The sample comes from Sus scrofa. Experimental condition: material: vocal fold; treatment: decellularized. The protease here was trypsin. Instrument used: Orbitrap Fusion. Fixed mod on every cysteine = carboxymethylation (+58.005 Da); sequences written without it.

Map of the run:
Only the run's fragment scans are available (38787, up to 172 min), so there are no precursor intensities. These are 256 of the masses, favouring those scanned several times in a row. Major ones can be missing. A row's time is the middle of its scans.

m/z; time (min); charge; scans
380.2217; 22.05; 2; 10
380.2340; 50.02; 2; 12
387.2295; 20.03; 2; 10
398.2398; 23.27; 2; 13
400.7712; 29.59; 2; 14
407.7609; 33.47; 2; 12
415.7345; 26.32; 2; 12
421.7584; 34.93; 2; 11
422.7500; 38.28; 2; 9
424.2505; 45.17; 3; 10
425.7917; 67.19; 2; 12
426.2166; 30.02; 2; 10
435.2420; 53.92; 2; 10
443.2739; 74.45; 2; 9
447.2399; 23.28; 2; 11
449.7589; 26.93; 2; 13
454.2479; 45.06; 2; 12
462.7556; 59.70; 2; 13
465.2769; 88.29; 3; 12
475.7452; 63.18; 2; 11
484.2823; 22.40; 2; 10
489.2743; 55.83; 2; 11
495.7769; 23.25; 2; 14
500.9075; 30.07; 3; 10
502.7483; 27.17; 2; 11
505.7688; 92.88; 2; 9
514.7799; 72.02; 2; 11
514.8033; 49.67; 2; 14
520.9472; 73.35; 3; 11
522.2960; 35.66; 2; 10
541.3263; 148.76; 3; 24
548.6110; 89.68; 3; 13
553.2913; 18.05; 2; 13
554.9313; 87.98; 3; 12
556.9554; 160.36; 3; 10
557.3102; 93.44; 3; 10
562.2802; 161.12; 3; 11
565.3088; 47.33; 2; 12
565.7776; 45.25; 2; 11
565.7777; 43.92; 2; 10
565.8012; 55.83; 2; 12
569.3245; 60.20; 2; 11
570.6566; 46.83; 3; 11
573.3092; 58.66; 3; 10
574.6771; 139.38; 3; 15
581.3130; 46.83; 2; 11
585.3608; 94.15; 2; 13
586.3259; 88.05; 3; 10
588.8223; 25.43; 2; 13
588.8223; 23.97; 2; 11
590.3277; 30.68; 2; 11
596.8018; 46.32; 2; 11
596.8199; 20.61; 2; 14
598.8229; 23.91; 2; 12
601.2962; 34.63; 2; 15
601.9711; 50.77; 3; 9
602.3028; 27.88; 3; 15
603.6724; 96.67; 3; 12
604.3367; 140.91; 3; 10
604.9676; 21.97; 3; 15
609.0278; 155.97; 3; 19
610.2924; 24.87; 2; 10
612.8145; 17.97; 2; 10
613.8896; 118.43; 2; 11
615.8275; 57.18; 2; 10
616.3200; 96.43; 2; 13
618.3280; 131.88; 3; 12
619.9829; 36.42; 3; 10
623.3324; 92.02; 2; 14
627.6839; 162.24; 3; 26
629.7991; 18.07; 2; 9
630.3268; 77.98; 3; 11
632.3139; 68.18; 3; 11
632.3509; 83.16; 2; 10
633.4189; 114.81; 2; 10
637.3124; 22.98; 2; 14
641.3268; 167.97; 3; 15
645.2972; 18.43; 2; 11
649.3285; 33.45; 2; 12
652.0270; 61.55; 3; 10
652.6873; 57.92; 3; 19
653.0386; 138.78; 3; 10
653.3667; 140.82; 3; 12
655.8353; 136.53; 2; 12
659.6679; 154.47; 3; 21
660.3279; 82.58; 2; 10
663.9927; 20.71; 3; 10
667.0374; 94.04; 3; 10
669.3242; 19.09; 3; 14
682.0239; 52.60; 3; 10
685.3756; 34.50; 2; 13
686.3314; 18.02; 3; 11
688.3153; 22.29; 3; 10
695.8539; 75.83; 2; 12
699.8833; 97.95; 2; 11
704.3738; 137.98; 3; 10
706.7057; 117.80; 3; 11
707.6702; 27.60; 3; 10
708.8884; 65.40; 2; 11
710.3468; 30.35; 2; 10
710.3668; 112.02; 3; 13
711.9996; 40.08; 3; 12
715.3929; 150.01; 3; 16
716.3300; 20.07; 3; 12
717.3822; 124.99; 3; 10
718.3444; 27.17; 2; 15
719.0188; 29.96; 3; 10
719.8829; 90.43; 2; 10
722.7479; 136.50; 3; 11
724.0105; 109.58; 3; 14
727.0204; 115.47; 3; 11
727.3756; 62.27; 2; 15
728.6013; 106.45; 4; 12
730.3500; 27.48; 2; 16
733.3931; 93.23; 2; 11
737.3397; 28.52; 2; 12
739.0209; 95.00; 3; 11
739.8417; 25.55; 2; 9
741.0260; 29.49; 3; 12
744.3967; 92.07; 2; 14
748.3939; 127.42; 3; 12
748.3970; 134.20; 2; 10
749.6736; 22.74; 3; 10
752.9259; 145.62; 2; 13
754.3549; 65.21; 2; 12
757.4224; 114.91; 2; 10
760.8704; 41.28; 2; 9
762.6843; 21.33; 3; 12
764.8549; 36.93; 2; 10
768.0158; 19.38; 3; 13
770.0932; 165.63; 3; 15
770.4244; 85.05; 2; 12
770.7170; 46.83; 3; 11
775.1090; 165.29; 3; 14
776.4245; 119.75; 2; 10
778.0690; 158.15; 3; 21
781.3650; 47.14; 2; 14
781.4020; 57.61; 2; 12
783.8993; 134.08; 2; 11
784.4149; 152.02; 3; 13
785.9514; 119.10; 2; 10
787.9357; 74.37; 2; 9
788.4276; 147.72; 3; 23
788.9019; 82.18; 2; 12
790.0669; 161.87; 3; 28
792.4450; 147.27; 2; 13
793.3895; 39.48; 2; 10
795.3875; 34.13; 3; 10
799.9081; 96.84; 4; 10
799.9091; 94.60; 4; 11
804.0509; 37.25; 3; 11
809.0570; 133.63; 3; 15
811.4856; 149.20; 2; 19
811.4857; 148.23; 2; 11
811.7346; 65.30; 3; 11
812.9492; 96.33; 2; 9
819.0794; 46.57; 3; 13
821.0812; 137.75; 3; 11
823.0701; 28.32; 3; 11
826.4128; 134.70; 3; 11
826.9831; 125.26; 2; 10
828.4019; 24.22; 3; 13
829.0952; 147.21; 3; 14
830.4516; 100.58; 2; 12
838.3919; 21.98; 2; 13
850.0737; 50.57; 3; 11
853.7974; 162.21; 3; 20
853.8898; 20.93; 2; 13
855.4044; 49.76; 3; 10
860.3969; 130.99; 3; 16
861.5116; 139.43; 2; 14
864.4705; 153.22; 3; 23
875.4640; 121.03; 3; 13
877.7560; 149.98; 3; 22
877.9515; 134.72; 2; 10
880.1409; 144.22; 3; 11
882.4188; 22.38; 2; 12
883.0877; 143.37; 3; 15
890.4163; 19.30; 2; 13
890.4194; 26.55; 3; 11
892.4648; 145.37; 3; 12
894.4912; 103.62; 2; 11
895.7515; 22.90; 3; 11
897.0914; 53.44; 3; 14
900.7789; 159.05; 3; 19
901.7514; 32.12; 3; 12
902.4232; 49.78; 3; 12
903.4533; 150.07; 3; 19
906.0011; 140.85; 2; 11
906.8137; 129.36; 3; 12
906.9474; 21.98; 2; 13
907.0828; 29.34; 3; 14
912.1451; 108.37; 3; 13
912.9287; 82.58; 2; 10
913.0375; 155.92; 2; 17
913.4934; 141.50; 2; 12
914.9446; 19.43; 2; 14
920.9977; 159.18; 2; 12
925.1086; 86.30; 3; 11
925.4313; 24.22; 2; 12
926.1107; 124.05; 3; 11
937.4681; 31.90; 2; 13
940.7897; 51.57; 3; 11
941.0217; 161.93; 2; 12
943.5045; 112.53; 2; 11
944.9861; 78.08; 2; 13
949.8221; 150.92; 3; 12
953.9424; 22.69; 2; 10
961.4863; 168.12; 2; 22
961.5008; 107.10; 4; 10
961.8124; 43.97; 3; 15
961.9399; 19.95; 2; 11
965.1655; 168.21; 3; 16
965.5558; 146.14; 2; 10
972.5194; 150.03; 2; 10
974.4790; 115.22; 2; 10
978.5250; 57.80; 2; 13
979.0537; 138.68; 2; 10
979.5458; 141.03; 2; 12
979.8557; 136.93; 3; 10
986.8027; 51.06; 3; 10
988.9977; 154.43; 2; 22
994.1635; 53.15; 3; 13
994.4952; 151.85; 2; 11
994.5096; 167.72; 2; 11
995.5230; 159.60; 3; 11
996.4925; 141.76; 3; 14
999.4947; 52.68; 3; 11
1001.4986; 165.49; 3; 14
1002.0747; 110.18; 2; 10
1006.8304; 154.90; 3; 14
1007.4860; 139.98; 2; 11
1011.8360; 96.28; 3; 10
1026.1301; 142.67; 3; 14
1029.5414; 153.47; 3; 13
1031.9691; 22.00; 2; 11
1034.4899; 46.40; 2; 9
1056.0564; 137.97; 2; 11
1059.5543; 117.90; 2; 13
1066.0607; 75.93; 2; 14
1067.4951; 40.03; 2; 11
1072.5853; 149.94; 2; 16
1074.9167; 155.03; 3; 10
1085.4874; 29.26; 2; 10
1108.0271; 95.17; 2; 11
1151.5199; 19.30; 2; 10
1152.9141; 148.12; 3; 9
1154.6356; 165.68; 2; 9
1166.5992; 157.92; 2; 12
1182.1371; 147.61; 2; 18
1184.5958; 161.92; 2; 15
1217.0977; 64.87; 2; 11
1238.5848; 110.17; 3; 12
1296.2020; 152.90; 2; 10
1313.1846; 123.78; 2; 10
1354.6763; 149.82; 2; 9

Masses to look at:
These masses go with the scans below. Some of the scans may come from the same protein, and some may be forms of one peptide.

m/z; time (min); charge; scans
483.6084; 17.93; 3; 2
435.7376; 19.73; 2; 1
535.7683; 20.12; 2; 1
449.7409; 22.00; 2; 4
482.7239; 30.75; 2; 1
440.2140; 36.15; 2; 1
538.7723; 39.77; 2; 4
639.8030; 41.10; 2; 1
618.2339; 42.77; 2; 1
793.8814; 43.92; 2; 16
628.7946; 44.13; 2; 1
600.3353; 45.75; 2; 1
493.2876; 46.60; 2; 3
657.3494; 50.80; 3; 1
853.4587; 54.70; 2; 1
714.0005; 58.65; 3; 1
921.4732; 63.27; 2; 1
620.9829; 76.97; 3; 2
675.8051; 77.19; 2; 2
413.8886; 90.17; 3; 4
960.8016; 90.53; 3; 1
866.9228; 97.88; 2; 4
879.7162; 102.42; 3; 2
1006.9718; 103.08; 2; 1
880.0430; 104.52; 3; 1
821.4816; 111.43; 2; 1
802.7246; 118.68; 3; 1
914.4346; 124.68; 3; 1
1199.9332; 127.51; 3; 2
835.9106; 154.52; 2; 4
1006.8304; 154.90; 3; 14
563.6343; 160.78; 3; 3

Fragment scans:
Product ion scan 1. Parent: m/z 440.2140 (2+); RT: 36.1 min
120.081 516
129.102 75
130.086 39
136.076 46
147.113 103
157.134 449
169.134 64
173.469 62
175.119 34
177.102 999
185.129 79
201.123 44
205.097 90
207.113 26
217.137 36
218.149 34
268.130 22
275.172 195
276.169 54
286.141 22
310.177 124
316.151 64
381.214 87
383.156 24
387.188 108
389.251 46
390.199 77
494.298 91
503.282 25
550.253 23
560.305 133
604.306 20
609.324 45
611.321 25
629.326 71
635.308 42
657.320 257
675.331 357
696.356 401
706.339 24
Rank 1: none found

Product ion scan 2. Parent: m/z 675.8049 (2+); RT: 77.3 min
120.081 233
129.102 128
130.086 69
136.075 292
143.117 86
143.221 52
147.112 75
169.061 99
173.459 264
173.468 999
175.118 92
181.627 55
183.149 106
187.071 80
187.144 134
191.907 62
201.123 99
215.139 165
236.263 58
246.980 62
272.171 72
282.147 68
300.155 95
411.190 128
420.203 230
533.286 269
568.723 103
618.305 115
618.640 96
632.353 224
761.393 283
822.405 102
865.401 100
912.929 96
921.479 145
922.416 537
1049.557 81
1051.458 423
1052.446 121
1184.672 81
Rank 1: EGIECEVINMR (confidence 99%)
Protein: Pyruvate dehydrogenase E1 component subunit beta (PDHB, A0A4X1VHD7)
Ions assigned:
169.061 b2-H2O
175.118 y1
187.071 b2
282.147 b3-H2O
300.155 b3
411.190 b4-H2O
420.203 y3
533.286 y4
632.353 y5
761.393 y6
922.416 y7
1051.458 y8

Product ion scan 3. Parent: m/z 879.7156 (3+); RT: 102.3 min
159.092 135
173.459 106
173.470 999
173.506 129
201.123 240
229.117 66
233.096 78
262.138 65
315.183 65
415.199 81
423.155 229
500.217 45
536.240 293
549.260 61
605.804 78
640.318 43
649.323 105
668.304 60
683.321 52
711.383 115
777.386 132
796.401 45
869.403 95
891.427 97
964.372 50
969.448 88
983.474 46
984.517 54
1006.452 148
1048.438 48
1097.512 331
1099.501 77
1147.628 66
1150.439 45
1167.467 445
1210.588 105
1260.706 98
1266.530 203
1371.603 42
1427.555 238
Rank 1: DIWKPAPCQICVCDNGAILCDK (confidence 99%)
Protein: Collagen type V alpha 2 chain (COL5A2, A0A8D0XNT6)
Ions assigned:
159.092 imm. W
201.123 a2
229.117 b2
262.138 y2
315.183 internal WK
415.199 b3
423.155 y3
500.217 internal PCQI
536.240 y4
549.260 b9(2+)
605.804 b10(2+)
649.323 y5
668.304 internal PAPCQI
711.383 b6
777.386 y7
891.427 y8
969.448 b8
1006.452 y9
1097.512 b9
1099.501 b19-NH3(2+)
1150.439 y10-NH3
1167.467 y10
1210.588 b10
1266.530 y11
1371.603 b11
1427.555 y12

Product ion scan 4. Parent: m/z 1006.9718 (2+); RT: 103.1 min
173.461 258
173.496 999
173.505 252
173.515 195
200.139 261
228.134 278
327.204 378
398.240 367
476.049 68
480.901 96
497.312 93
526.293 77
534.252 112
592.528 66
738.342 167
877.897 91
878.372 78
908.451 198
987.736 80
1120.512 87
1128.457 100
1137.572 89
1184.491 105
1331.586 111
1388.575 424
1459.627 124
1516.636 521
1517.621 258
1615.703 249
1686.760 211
Rank 1: NIVAVGAGFCDGLGFGDNTK (confidence 99%)
Protein: Glycerol-3-phosphate dehydrogenase [NAD(+)] (D2XN65)
Ions assigned:
200.139 a2
228.134 b2
327.204 b3
398.240 b4
497.312 b5
534.252 y5
738.342 y7
908.451 y9
1184.491 y11
1388.575 y13
1459.627 y14
1516.636 y15
1615.703 y16
1686.760 y17

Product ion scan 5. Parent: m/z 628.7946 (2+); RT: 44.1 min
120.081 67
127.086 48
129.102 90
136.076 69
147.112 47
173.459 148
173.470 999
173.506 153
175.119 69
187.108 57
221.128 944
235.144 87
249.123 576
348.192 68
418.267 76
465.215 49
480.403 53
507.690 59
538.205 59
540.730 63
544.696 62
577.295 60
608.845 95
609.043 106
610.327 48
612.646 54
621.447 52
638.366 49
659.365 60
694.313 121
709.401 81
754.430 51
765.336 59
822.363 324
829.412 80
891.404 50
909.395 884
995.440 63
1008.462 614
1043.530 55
Rank 1: TFVSGACDASIK (confidence 99%)
Protein: Guanine nucleotide-binding protein G(I)/G(S)/G(T) subunit beta-2 (A0A480ZG01)
Ions assigned:
120.081 imm. F
129.102 y1-H2O
147.112 y1
187.108 internal VS
221.128 a2
249.123 b2
348.192 b3
418.267 y4
694.313 y6
765.336 y7
822.363 y8
909.395 y9
1008.462 y10

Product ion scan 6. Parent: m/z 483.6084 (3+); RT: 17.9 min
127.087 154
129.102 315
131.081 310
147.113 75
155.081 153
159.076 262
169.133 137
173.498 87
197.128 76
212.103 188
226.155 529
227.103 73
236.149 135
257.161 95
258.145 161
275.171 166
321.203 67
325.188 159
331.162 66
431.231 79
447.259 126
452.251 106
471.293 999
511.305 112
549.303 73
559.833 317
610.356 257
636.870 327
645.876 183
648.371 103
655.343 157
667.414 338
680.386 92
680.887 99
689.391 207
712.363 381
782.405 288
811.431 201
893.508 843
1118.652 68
Rank 1: ASATPKPEPVPVQK (confidence 99%)
Protein: PDZ and LIM domain 5 (PDLIM5, A0A8D1KNL1)
Ions assigned:
129.102 y1-H2O
131.081 a2
147.113 y1
159.076 b2
169.133 internal PV-CO
197.128 internal PV
212.103 b3-H2O
226.155 internal PK
227.103 internal PE
236.149 y4(2+)
257.161 y2-H2O
258.145 y2-NH3
275.171 y2
325.188 internal PVQ
331.162 b4
431.231 b9-H2O(2+)
447.259 y8(2+)
452.251 internal PKPE
471.293 y4
511.305 y9(2+)
549.303 internal PKPEP
559.833 y10(2+)
610.356 y11(2+)
636.870 y12-H2O(2+)
645.876 y12(2+)
648.371 internal PKPEPV
667.414 y6
680.386 y13-H2O(2+)
680.887 y13-H2O(2+) isotope
689.391 y13(2+)
782.405 b8
893.508 y8
1118.652 y10

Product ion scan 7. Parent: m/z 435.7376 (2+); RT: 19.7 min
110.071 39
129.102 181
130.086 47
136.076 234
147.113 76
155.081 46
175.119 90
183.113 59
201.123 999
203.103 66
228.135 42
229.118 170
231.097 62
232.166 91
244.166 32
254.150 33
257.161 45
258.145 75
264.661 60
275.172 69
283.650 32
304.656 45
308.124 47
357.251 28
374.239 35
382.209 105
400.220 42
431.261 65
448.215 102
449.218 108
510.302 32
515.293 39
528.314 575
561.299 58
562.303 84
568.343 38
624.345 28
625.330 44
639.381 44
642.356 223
Rank 1: DLNPGVQK (confidence 99%)
Protein: LIM and cysteine-rich domains protein 1 (LMCD1, Q5PXT2)
Ions assigned:
129.102 y1-H2O
130.086 y1-NH3
147.113 y1
155.081 internal PG
201.123 a2
228.135 internal LN
229.118 b2
254.150 internal PGV
257.161 y2-H2O
258.145 y2-NH3
264.661 y5(2+)
275.172 y2
374.239 y3
382.209 internal LNPG
431.261 y4
528.314 y5
625.330 y6-NH3
642.356 y6

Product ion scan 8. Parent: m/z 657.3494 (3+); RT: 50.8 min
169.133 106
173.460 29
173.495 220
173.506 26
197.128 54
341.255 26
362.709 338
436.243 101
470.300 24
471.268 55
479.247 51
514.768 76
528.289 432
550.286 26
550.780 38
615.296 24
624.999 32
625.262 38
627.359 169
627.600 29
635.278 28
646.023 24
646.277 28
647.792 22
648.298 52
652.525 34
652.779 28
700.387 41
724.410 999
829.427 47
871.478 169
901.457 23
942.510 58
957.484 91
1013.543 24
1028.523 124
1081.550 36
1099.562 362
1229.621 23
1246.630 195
Rank 1: KVLETEEQAAFPVGGAAPR (confidence 99%)
Protein: Amine oxidase (A0A480YBM4)
Ions assigned:
169.133 internal PV-CO
197.128 internal PV
341.255 b3
362.709 y8(2+)
436.243 y9(2+)
470.300 b4
471.268 y5
479.247 b8(2+)
514.768 b9(2+)
528.289 y6
550.286 b10(2+)
627.359 y7
700.387 b6
724.410 y8
829.427 b7
871.478 y9
942.510 y10
957.484 b8
1013.543 y11
1028.523 b9
1081.550 b10-H2O
1099.562 b10
1246.630 b11

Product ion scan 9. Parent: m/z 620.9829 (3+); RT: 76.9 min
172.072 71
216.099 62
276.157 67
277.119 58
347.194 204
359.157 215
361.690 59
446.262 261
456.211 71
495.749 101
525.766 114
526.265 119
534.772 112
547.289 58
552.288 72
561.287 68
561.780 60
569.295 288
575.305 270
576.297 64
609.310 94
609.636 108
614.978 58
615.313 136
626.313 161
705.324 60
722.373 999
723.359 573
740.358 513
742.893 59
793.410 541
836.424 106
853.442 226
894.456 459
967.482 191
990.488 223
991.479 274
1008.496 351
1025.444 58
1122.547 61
Rank 1: KDDPIGNLNTAFEVAEK (confidence 99%)
Protein: Alpha-actinin-3 (A0A4X1TK61)
Ions assigned:
172.072 internal GN
216.099 internal NT
276.157 y2
277.119 internal FE
347.194 y3
359.157 b3
361.690 y6(2+)
446.262 y4
456.211 b4
495.749 y9-H2O(2+)
525.766 b10-H2O(2+)
526.265 b10-H2O(2+) isotope
534.772 b10(2+)
552.288 y10-H2O(2+)
561.780 b11-NH3(2+)
569.295 b5
575.305 y5
609.310 y11-H2O(2+)
614.978 precursor-H2O(3+)
615.313 precursor-NH3(3+)
626.313 b6
722.373 y6
740.358 b7
742.893 y14-H2O(2+)
793.410 y7
836.424 b8-NH3
853.442 b8
894.456 y8
967.482 b9
990.488 y9-H2O
991.479 y9-NH3
1008.496 y9
1122.547 b11-NH3

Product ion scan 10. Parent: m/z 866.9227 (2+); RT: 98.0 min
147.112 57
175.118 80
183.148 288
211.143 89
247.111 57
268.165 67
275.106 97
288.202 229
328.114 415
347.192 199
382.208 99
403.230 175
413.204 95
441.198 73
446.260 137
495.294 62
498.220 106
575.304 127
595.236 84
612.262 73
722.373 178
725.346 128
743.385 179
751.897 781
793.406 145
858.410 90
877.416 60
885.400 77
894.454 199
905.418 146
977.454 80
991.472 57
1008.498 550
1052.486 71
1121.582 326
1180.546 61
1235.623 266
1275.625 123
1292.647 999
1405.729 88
Compared with scan 9, the neutral mass is about 128.10 Da lighter. Shared peaks include that scan's y3, y4, y5, y6, y7, y8 and y9. Moved by the same mass: scan 9's b4 to 328.114 (b3 here), b5 to 441.198 (b4 here), b6 to 498.220 (b5 here), b7 to 612.262 (b6 here), b8 to 725.346 (b7 here).
Rank 1: DDPIGNLNTAFEVAEK (confidence 99%)
Protein: Alpha-actinin-3 (A0A4X1TK61)
Ions assigned:
147.112 y1
183.148 internal PI-CO
211.143 internal PI
268.165 internal PIG
328.114 b3
347.192 y3
382.208 internal PIGN
413.204 a4
441.198 b4
446.260 y4
495.294 internal PIGNL
498.220 b5
575.304 y5
595.236 b6-NH3
612.262 b6
722.373 y6
725.346 b7
743.385 y14-NH3(2+)
751.897 y14(2+)
793.406 y7
858.410 precursor-NH3(2+)
894.454 y8
991.472 y9-NH3
1008.498 y9
1121.582 y10
1235.623 y11
1275.625 y12-NH3
1292.647 y12
1405.729 y13

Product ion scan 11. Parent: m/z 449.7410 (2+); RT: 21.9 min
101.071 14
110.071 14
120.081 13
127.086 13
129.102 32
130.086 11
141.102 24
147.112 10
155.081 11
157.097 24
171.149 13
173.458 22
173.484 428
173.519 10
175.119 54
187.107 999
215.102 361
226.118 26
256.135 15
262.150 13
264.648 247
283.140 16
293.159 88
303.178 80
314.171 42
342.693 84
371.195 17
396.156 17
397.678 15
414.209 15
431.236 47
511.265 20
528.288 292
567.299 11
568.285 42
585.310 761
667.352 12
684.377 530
Rank 1: DVVTHATR (confidence 75%)
Protein: protein-tyrosine-phosphatase (A0A8D1WCX7), if the peptide is right
Ions assigned:
110.071 imm. H
175.119 y1
187.107 a2
215.102 b2
293.159 y5(2+)
314.171 b3
342.693 y6(2+)
567.299 y5-H2O
568.285 y5-NH3
585.310 y5
667.352 y6-NH3
684.377 y6

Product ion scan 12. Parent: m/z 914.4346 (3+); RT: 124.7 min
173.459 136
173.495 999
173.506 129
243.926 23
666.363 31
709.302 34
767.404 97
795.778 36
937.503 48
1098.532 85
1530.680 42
Rank 1: ADQELLMYSHDNIICGITSVAFSR (confidence 90%)
Protein: Guanine nucleotide-binding protein G(I)/G(S)/G(T) subunit beta-2 (A0A480ZG01)
Ions assigned:
666.363 y6
709.302 b12(2+)
767.404 y7
937.503 y9
1098.532 y10
1530.680 b13

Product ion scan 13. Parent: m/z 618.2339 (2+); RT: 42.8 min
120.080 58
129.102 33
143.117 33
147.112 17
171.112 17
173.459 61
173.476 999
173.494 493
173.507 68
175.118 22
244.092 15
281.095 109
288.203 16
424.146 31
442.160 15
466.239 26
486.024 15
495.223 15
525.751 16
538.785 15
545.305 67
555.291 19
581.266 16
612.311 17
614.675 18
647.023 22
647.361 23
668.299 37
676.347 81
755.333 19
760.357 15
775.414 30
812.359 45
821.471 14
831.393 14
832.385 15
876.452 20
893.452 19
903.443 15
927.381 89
Rank 1: CFDGSSDGFSR (confidence 99%)
Protein: Cartilage intermediate layer protein 2 (CILP2, A0A8D1AJD5)
Ions assigned:
120.080 imm. F
175.118 y1
281.095 a2
466.239 y4
581.266 y5
668.299 y6
755.333 y7
812.359 y8
927.381 y9

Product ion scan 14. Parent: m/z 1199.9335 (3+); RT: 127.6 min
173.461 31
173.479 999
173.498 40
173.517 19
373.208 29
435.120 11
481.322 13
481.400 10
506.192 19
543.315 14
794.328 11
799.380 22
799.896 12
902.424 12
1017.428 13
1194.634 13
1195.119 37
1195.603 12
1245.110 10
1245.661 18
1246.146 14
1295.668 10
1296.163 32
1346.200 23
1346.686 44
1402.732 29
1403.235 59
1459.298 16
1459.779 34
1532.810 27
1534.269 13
Rank 1: CSEGVFLLTTTPRPVIVEPLEQLDDEDGLPEK (confidence 90%)
Protein: RRM domain-containing protein (A0A8D0NKF7)
Ions assigned:
373.208 y3
435.120 b4
543.315 y5
794.328 b7
799.380 y14(2+)
902.424 y8
1017.428 y9
1194.634 y21(2+)
1295.668 y23(2+)
1346.200 y24(2+)
1402.732 y25(2+)
1403.235 y25(2+) isotope
1459.298 y26(2+)
1532.810 y27(2+)

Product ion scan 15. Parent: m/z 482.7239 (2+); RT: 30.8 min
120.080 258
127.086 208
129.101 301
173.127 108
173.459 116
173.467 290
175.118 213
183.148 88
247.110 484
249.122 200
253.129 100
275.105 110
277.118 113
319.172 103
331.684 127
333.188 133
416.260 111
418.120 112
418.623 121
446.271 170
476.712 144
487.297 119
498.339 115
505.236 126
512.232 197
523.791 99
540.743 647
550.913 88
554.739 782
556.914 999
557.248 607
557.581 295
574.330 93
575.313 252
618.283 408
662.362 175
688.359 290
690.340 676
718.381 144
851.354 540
Rank 1: ICDEITGR (confidence 99%)
Protein: Glycerol-3-phosphate dehydrogenase [NAD(+)] (A0A8D1VXZ8)
Ions assigned:
175.118 y1
247.110 a2
275.105 b2
333.188 y3
446.271 y4
575.313 y5
690.340 y6
851.354 y7

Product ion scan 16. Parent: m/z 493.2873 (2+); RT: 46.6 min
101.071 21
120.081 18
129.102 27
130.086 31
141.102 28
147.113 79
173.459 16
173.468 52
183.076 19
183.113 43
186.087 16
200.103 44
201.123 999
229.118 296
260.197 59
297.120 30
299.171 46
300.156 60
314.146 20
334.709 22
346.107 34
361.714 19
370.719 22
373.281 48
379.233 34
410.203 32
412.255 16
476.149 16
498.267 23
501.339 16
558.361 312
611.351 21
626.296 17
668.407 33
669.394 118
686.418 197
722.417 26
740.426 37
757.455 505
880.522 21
Rank 1: DLAQGQLLK (confidence 99%)
Protein: a variant or close relative of Glycerol-3-phosphate dehydrogenase [NAD(+)] (D2XN65)
Ions assigned:
101.071 imm. Q
129.102 y1-H2O
130.086 y1-NH3
147.113 y1
186.087 internal QG
200.103 internal AQ
201.123 a2
229.118 b2
260.197 y2
299.171 internal GQL
300.156 b3
314.146 internal QGQ
370.719 y7-NH3(2+)
373.281 y3
379.233 y7(2+)
410.203 b4-H2O
412.255 internal GQLL
501.339 y4
558.361 y5
669.394 y6-NH3
686.418 y6
740.426 y7-NH3
757.455 y7

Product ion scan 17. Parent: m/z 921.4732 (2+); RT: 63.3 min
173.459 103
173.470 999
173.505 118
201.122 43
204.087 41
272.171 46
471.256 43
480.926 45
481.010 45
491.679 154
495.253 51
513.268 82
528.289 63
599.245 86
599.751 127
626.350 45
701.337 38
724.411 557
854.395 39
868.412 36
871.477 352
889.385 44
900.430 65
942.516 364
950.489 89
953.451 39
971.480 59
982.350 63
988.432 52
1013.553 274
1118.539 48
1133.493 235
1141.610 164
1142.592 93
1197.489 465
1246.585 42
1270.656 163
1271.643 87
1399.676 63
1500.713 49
Compared with scan 8, this peptide measures about 128.09 Da lighter. Recurring here: scan 8's y6, y8, y9, y10 and y11. Moved by the same mass: scan 8's b7 to 701.337 (b6 here), b9 to 900.430 (b8 here), b10 to 971.480 (b9 here), b11 to 1118.539 (b10 here).
Rank 1: VLETEEQAAFPVGGAAPR (confidence 99%)
Protein: Amine oxidase (A0A480YBM4)
Ions assigned:
272.171 y2
528.289 y6
701.337 b6
724.411 y8
871.477 y9
900.430 b8
942.516 y10
953.451 b9-H2O
971.480 b9
1013.553 y11
1118.539 b10
1141.610 y12
1270.656 y13

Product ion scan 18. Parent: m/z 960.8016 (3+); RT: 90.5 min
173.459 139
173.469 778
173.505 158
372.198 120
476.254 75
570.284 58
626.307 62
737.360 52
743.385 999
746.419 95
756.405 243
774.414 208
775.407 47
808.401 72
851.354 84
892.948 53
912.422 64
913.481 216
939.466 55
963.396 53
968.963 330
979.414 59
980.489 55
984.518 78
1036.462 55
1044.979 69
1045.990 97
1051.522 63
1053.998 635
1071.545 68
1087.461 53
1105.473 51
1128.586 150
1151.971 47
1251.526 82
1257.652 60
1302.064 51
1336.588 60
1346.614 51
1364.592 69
Rank 1: GFTGLQGLP[Oxidation]GP[Oxidation]P[Oxidation]GPNGEQGSAGIP[Oxidation]GPFGPR (confidence 10%); GFTGLQGLP[Oxidation]GPP[Oxidation]GP[Oxidation]NGEQGSAGIP[Oxidation]GPFGPR (confidence 10%); GFTGLQGLP[Oxidation]GP[Oxidation]P[Oxidation]GPNGEQGSAGIPGPFGP[Oxidation]R (confidence 5%); GFTGLQGLP[Oxidation]GPP[Oxidation]GP[Oxidation]NGEQGSAGIPGPFGP[Oxidation]R (confidence 5%)
Same sequence; the site is what is uncertain.
Protein: Collagen type V alpha 2 chain (COL5A2, A0A8D0XNT6), if the peptide is right
Ions assigned under the best match:
372.198 y7(2+)
476.254 b5
743.385 y7
746.419 a8
756.405 b8-H2O
774.414 b8
912.422 y19(2+)
913.481 y9
968.963 y20(2+)
984.518 y10
1044.979 y22-H2O(2+)
1053.998 y22(2+)
1071.545 y11
1128.586 y12

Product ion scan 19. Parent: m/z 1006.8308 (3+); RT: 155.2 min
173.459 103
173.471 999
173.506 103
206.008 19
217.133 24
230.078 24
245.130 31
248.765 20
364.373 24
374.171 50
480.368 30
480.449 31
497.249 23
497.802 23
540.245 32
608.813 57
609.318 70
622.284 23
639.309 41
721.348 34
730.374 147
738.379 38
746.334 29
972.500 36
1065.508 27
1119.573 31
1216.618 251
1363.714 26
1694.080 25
Rank 1: DNNPVVVLENELM[Oxidation]YGVPFELPAEAQSK (confidence 90%)
Protein: Pyruvate dehydrogenase E1 component subunit beta (PDHB, A0A4X1VHD7)
Ions assigned:
230.078 b2
374.171 internal PFE
540.245 b5
608.813 y11(2+)
609.318 y11(2+) isotope
622.284 b6-NH3
639.309 b6
721.348 b7-NH3
730.374 y7
738.379 b7
972.500 y9
1119.573 y10
1216.618 y11

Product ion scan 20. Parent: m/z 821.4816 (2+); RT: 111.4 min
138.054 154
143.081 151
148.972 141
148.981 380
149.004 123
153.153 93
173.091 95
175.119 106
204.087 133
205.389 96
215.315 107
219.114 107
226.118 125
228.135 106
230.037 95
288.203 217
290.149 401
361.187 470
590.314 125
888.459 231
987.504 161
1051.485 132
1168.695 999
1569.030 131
Rank 1: AFAAIPTNILLLEQK (confidence 90%)
Protein: Muscular LMNA interacting protein (MLIP, I3LDI0)
Ions assigned:
143.081 internal AA
219.114 b2
228.135 internal NI
290.149 b3
361.187 b4
1168.695 y10

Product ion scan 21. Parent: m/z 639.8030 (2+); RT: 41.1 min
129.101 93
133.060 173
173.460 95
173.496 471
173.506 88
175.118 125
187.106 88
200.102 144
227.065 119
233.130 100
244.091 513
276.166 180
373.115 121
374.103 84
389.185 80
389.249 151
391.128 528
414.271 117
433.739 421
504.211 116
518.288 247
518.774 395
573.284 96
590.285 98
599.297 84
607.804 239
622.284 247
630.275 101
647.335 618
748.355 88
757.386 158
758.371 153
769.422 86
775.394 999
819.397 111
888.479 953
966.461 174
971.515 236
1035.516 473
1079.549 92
Rank 1: DQM[Oxidation]LQEELTR (confidence 99%)
Protein: Alpha-actinin-3 (A0A4X1TK61)
Ions assigned:
175.118 y1
227.065 b2-NH3
244.091 b2
276.166 y2
373.115 b3-H2O
374.103 b3-NH3
389.185 internal QM[Oxidation]L
389.249 y3
391.128 b3
504.211 b4
518.288 y4
573.284 y9-H2O(2+)
607.804 precursor-CH4SO(2+)
647.335 y5
757.386 y6-H2O
758.371 y6-NH3
775.394 y6
888.479 y7
971.515 y8-CH4SO
1035.516 y8

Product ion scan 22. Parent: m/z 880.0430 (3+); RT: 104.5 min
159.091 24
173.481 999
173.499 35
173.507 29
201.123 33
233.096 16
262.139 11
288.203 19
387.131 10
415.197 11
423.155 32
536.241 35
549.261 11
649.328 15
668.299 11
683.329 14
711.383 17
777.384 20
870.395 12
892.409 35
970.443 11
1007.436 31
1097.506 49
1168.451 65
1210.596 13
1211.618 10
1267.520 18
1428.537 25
Compared with scan 3, the neutral mass is about 0.98 Da heavier. Recurring here: that scan's b9, b9(2+), b10, y2, y3, y4, y5 and y7. Shifted by that mass: that scan's y8 to 892.409, y9 to 1007.436, y10 to 1168.451, y11 to 1267.520, y12 to 1428.537.
Rank 1: DIWKPAPCQICVCDN[Deamidated]GAILCDK (confidence 99%)
Protein: Collagen type V alpha 2 chain (COL5A2, A0A8D0XNT6)
Ions assigned:
159.091 imm. W
201.123 a2
262.139 y2
387.131 internal PCQ
415.197 b3
423.155 y3
536.241 y4
549.261 b9(2+)
649.328 y5
711.383 b6
777.384 y7
892.409 y8
1007.436 y9
1097.506 b9
1168.451 y10
1210.596 b10
1267.520 y11
1428.537 y12

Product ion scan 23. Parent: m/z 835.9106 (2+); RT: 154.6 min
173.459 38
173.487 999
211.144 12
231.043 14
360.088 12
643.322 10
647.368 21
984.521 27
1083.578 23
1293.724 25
Rank 1: CSEPLVDLIYFWK (confidence 90%)
Protein: LIM and cysteine-rich domains protein 1 (LMCD1, Q5PXT2)
Ions assigned:
231.043 b2-H2O
360.088 b3-H2O
643.322 y4
647.368 y10(2+)
984.521 y7
1083.578 y8
1293.724 y10

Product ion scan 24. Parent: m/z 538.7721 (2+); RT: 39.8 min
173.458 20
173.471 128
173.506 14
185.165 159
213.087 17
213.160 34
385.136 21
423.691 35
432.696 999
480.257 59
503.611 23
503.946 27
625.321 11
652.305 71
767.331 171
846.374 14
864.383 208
Rank 1: no confident match

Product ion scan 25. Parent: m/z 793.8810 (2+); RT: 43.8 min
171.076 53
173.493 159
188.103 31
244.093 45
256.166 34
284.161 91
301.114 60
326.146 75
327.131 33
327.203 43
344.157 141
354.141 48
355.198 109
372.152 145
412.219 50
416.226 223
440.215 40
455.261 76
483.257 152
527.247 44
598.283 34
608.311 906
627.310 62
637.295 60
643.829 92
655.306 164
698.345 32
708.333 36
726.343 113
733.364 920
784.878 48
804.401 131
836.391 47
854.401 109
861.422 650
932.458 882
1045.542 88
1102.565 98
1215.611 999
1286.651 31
Rank 1: unidentified

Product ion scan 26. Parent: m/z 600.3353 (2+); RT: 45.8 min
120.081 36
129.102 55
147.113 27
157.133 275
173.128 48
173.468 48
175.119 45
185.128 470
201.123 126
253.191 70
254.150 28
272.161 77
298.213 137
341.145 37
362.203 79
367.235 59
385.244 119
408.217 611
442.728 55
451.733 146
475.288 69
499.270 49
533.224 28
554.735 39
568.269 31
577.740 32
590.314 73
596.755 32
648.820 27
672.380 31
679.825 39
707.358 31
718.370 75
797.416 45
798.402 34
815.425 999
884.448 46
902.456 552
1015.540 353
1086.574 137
Rank 1: IALSPQDINTK (confidence 99%)
Protein: Alpha-actinin-3 (A0A4X1TK61)
Ions assigned:
129.102 y1-H2O
147.113 y1
157.133 a2
173.128 internal LS-CO
185.128 b2
201.123 internal LS
254.150 internal ALS-H2O
272.161 internal ALS
298.213 b3
341.145 internal PQD
362.203 y3
367.235 b4-H2O
385.244 b4
408.217 y7(2+)
442.728 y8-H2O(2+)
451.733 y8(2+)
475.288 y4
499.270 y9-H2O(2+)
568.269 internal PQDIN
590.314 y5
718.370 y6
797.416 y7-H2O
798.402 y7-NH3
815.425 y7
884.448 y8-H2O
902.456 y8
1015.540 y9
1086.574 y10

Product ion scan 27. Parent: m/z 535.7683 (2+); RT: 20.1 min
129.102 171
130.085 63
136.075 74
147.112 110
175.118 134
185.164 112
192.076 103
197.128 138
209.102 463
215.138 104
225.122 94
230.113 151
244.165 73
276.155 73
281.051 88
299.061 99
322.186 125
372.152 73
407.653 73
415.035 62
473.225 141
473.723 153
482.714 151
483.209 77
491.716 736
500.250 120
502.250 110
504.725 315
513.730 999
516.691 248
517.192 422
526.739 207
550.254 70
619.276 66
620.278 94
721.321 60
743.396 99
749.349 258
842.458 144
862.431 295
Rank 1: AHIAQLCEK (confidence 99%)
Protein: Clathrin heavy chain (CLTC, A0A8D1AA85)
Ions assigned:
129.102 y1-H2O
130.085 y1-NH3
147.112 y1
209.102 b2
276.155 y2
322.186 b3
500.250 y8(2+)
550.254 y4
749.349 y6
862.431 y7

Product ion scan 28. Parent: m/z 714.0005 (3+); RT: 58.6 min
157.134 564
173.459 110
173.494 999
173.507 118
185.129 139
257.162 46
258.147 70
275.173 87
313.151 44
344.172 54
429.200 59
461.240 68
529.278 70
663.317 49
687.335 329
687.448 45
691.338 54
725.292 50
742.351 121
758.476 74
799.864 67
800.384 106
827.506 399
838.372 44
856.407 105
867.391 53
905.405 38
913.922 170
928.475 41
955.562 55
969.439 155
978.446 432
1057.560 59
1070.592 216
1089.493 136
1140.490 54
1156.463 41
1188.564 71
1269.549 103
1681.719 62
Rank 1: AIEDLDGTHVCQLPEADQK (confidence 99%)
Protein: Integrin beta (ITGB4, A0A8D0UQH9)
Ions assigned:
157.134 a2
185.129 b2
257.162 y2-H2O
258.147 y2-NH3
275.173 y2
344.172 y6(2+)
429.200 b4
461.240 y4
663.317 y11(2+)
687.335 y6
742.351 y13(2+)
799.864 y14(2+)
856.407 y15(2+)
867.391 b16-NH3(2+)
905.405 y16-NH3(2+)
913.922 y16(2+)
928.475 y8
969.439 y17-H2O(2+)
978.446 y17(2+)
1089.493 y9
1188.564 y10

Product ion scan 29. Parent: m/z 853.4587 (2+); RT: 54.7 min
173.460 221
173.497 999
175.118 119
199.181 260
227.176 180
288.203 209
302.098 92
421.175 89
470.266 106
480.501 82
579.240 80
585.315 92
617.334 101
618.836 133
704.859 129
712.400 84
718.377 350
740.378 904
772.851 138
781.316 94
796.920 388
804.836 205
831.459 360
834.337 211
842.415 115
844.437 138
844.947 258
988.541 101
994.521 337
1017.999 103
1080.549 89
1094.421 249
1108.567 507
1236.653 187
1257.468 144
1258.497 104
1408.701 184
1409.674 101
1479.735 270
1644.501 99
Rank 1: ILAGDKNYITAEELR (confidence 99%)
Protein: Alpha-actinin-3 (A0A4X1TK61)
Ions assigned:
175.118 y1
199.181 a2
227.176 b2
288.203 y2
470.266 b5
617.334 y5
618.836 y10(2+)
704.859 y12(2+)
712.400 b7
718.377 y6
740.378 y13(2+)
796.920 y14(2+)
831.459 y7
844.947 precursor-NH3(2+)
988.541 b9
994.521 y8
1108.567 y9
1236.653 y10
1408.701 y12
1479.735 y13

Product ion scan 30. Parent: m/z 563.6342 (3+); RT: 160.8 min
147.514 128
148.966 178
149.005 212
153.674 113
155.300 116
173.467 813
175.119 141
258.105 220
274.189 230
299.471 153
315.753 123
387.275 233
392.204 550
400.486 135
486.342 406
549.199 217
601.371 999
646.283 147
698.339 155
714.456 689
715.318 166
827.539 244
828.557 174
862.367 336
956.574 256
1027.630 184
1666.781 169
Rank 1: SCQTALAEILDVLVR (confidence 99%)
Protein: Isoleucine--tRNA ligase, mitochondrial (A0A8D1VQX1)
Ions assigned:
175.119 y1
274.189 y2
387.275 y3
486.342 y4
549.199 b5
601.371 y5
714.456 y6
715.318 b7-H2O
827.539 y7
862.367 b8
956.574 y8
1027.630 y9

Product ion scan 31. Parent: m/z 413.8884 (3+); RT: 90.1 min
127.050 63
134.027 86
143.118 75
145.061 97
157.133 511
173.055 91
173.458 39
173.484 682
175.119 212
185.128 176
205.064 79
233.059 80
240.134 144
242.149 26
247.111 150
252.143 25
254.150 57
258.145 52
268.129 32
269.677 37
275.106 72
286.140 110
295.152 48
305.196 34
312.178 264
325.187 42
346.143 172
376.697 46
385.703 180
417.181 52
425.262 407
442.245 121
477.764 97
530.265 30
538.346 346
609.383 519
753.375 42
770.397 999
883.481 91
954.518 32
Rank 1: DGLALCALIHR (confidence 99%)
Protein: Alpha-actinin-3 (A0A4X1TK61)
Ions assigned:
145.061 a2
157.133 internal LA-CO
173.055 b2
175.119 y1
185.128 internal LA
205.064 internal CA-CO
233.059 internal CA
242.149 internal GLA
247.111 internal LC-CO
258.145 a3
268.129 b3-H2O
269.677 y4(2+)
275.106 internal LC
286.140 b3
295.152 y2-NH3
305.196 y5(2+)
312.178 y2
346.143 internal ALC
385.703 y6(2+)
417.181 internal ALCA
425.262 y3
442.245 y7(2+)
477.764 y8(2+)
538.346 y4
609.383 y5
753.375 y6-NH3
770.397 y6
883.481 y7
954.518 y8

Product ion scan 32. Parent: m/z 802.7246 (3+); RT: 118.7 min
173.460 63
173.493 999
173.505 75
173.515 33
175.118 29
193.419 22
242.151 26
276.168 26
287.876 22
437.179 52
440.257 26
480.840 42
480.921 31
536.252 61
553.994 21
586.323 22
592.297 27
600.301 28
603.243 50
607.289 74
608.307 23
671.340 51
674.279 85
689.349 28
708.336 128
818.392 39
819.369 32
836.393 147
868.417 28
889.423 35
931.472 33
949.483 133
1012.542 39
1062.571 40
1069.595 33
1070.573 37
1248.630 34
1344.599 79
Rank 1: ISGNLDAPEGGFDAILQTAVCTR (confidence 99%)
Protein: Integrin beta (ITGB4, A0A8D0UQH9)
Ions assigned:
175.118 y1
276.168 y2
437.179 y3
536.252 y4
600.301 b6
603.243 internal PEGGFD
607.289 y5
671.340 b7
689.349 y12-H2O(2+)
708.336 y6
818.392 y7-H2O
819.369 y7-NH3
836.393 y7
868.417 y16(2+)
931.472 y8-H2O
949.483 y8
1062.571 y9
1248.630 y11
1344.599 b14

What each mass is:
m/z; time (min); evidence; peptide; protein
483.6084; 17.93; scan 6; ASATPKPEPVPVQK; PDLIM5
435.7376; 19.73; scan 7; DLNPGVQK; LMCD1
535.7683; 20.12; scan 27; AHIAQLCEK; CLTC
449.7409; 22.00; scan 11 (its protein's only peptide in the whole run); DVVTHATR (uncertain); protein-tyrosine-phosphatase (A0A8D1WCX7), if the peptide is right (rests on one peptide)
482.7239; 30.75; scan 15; ICDEITGR; Glycerol-3-phosphate dehydrogenase [NAD(+)] (A0A8D1VXZ8)
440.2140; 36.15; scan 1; no label; -
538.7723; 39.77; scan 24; no label; -
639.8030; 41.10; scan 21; DQM[Oxidation]LQEELTR; Alpha-actinin-3 (A0A4X1TK61)
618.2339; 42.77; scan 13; CFDGSSDGFSR; CILP2
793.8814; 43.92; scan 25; no label; -
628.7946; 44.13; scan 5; TFVSGACDASIK; Guanine nucleotide-binding protein G(I)/G(S)/G(T) subunit beta-2 (A0A480ZG01)
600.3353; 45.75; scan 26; IALSPQDINTK; Alpha-actinin-3 (A0A4X1TK61)
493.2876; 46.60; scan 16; DLAQGQLLK; a variant or close relative of Glycerol-3-phosphate dehydrogenase [NAD(+)] (D2XN65)
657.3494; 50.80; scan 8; KVLETEEQAAFPVGGAAPR; Amine oxidase (A0A480YBM4)
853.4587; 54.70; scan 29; ILAGDKNYITAEELR; Alpha-actinin-3 (A0A4X1TK61)
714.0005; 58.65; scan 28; AIEDLDGTHVCQLPEADQK; ITGB4
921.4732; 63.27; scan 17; VLETEEQAAFPVGGAAPR; Amine oxidase (A0A480YBM4)
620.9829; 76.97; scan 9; KDDPIGNLNTAFEVAEK; Alpha-actinin-3 (A0A4X1TK61)
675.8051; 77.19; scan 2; EGIECEVINMR; PDHB
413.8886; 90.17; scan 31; DGLALCALIHR; Alpha-actinin-3 (A0A4X1TK61)
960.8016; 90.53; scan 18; GFTGLQGLP[Oxidation]GP[Oxidation]P[Oxidation]GPNGEQGSAGIP[Oxidation]GPFGPR (only a guess); COL5A2, if the peptide is right
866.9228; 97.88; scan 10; DDPIGNLNTAFEVAEK; Alpha-actinin-3 (A0A4X1TK61)
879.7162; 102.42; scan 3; DIWKPAPCQICVCDNGAILCDK; COL5A2
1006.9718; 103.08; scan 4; NIVAVGAGFCDGLGFGDNTK; Glycerol-3-phosphate dehydrogenase [NAD(+)] (D2XN65)
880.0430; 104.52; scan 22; DIWKPAPCQICVCDN[Deamidated]GAILCDK; COL5A2
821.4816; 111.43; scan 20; AFAAIPTNILLLEQK; MLIP
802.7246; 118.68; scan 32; ISGNLDAPEGGFDAILQTAVCTR; ITGB4
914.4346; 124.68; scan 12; ADQELLMYSHDNIICGITSVAFSR; Guanine nucleotide-binding protein G(I)/G(S)/G(T) subunit beta-2 (A0A480ZG01)
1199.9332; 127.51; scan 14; CSEGVFLLTTTPRPVIVEPLEQLDDEDGLPEK; RRM domain-containing protein (A0A8D0NKF7)
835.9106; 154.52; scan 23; CSEPLVDLIYFWK; LMCD1
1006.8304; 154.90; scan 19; DNNPVVVLENELM[Oxidation]YGVPFELPAEAQSK; PDHB
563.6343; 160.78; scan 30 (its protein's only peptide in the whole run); SCQTALAEILDVLVR; Isoleucine--tRNA ligase, mitochondrial (A0A8D1VQX1) (rests on one peptide)

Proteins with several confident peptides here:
- Scans 2 and 19: 2 peptides of Pyruvate dehydrogenase E1 component subunit beta (PDHB, A0A4X1VHD7). These scans cover residues 195-221 and 261-271 of its 361 residues.
- Scans 4 and 16: 2 peptides of Glycerol-3-phosphate dehydrogenase [NAD(+)] (D2XN65) or of its close relatives.
- Scans 5 and 12: 2 peptides of Guanine nucleotide-binding protein G(I)/G(S)/G(T) subunit beta-2 (A0A480ZG01). These scans cover residues 240-251 and 299-322 of its 382 residues.
- Scans 7 and 23: 2 peptides of LIM and cysteine-rich domains protein 1 (LMCD1, Q5PXT2). These scans cover residues 7-14 and 276-288 of its 363 residues.
- Scans 8 and 17: 2 peptides of Amine oxidase (A0A480YBM4). These scans cover residues 619-637 of its 815 residues.
- Scans 9, 10, 21, 26, 29 and 31: 6 peptides of Alpha-actinin-3 (A0A4X1TK61). These scans cover residues 190-200, 213-229, 608-618, 630-639 and 845-859 of its 902 residues.
- Scans 28 and 32: 2 peptides of Integrin beta (ITGB4, A0A8D0UQH9). These scans cover residues 225-247 and 414-432 of its 1868 residues.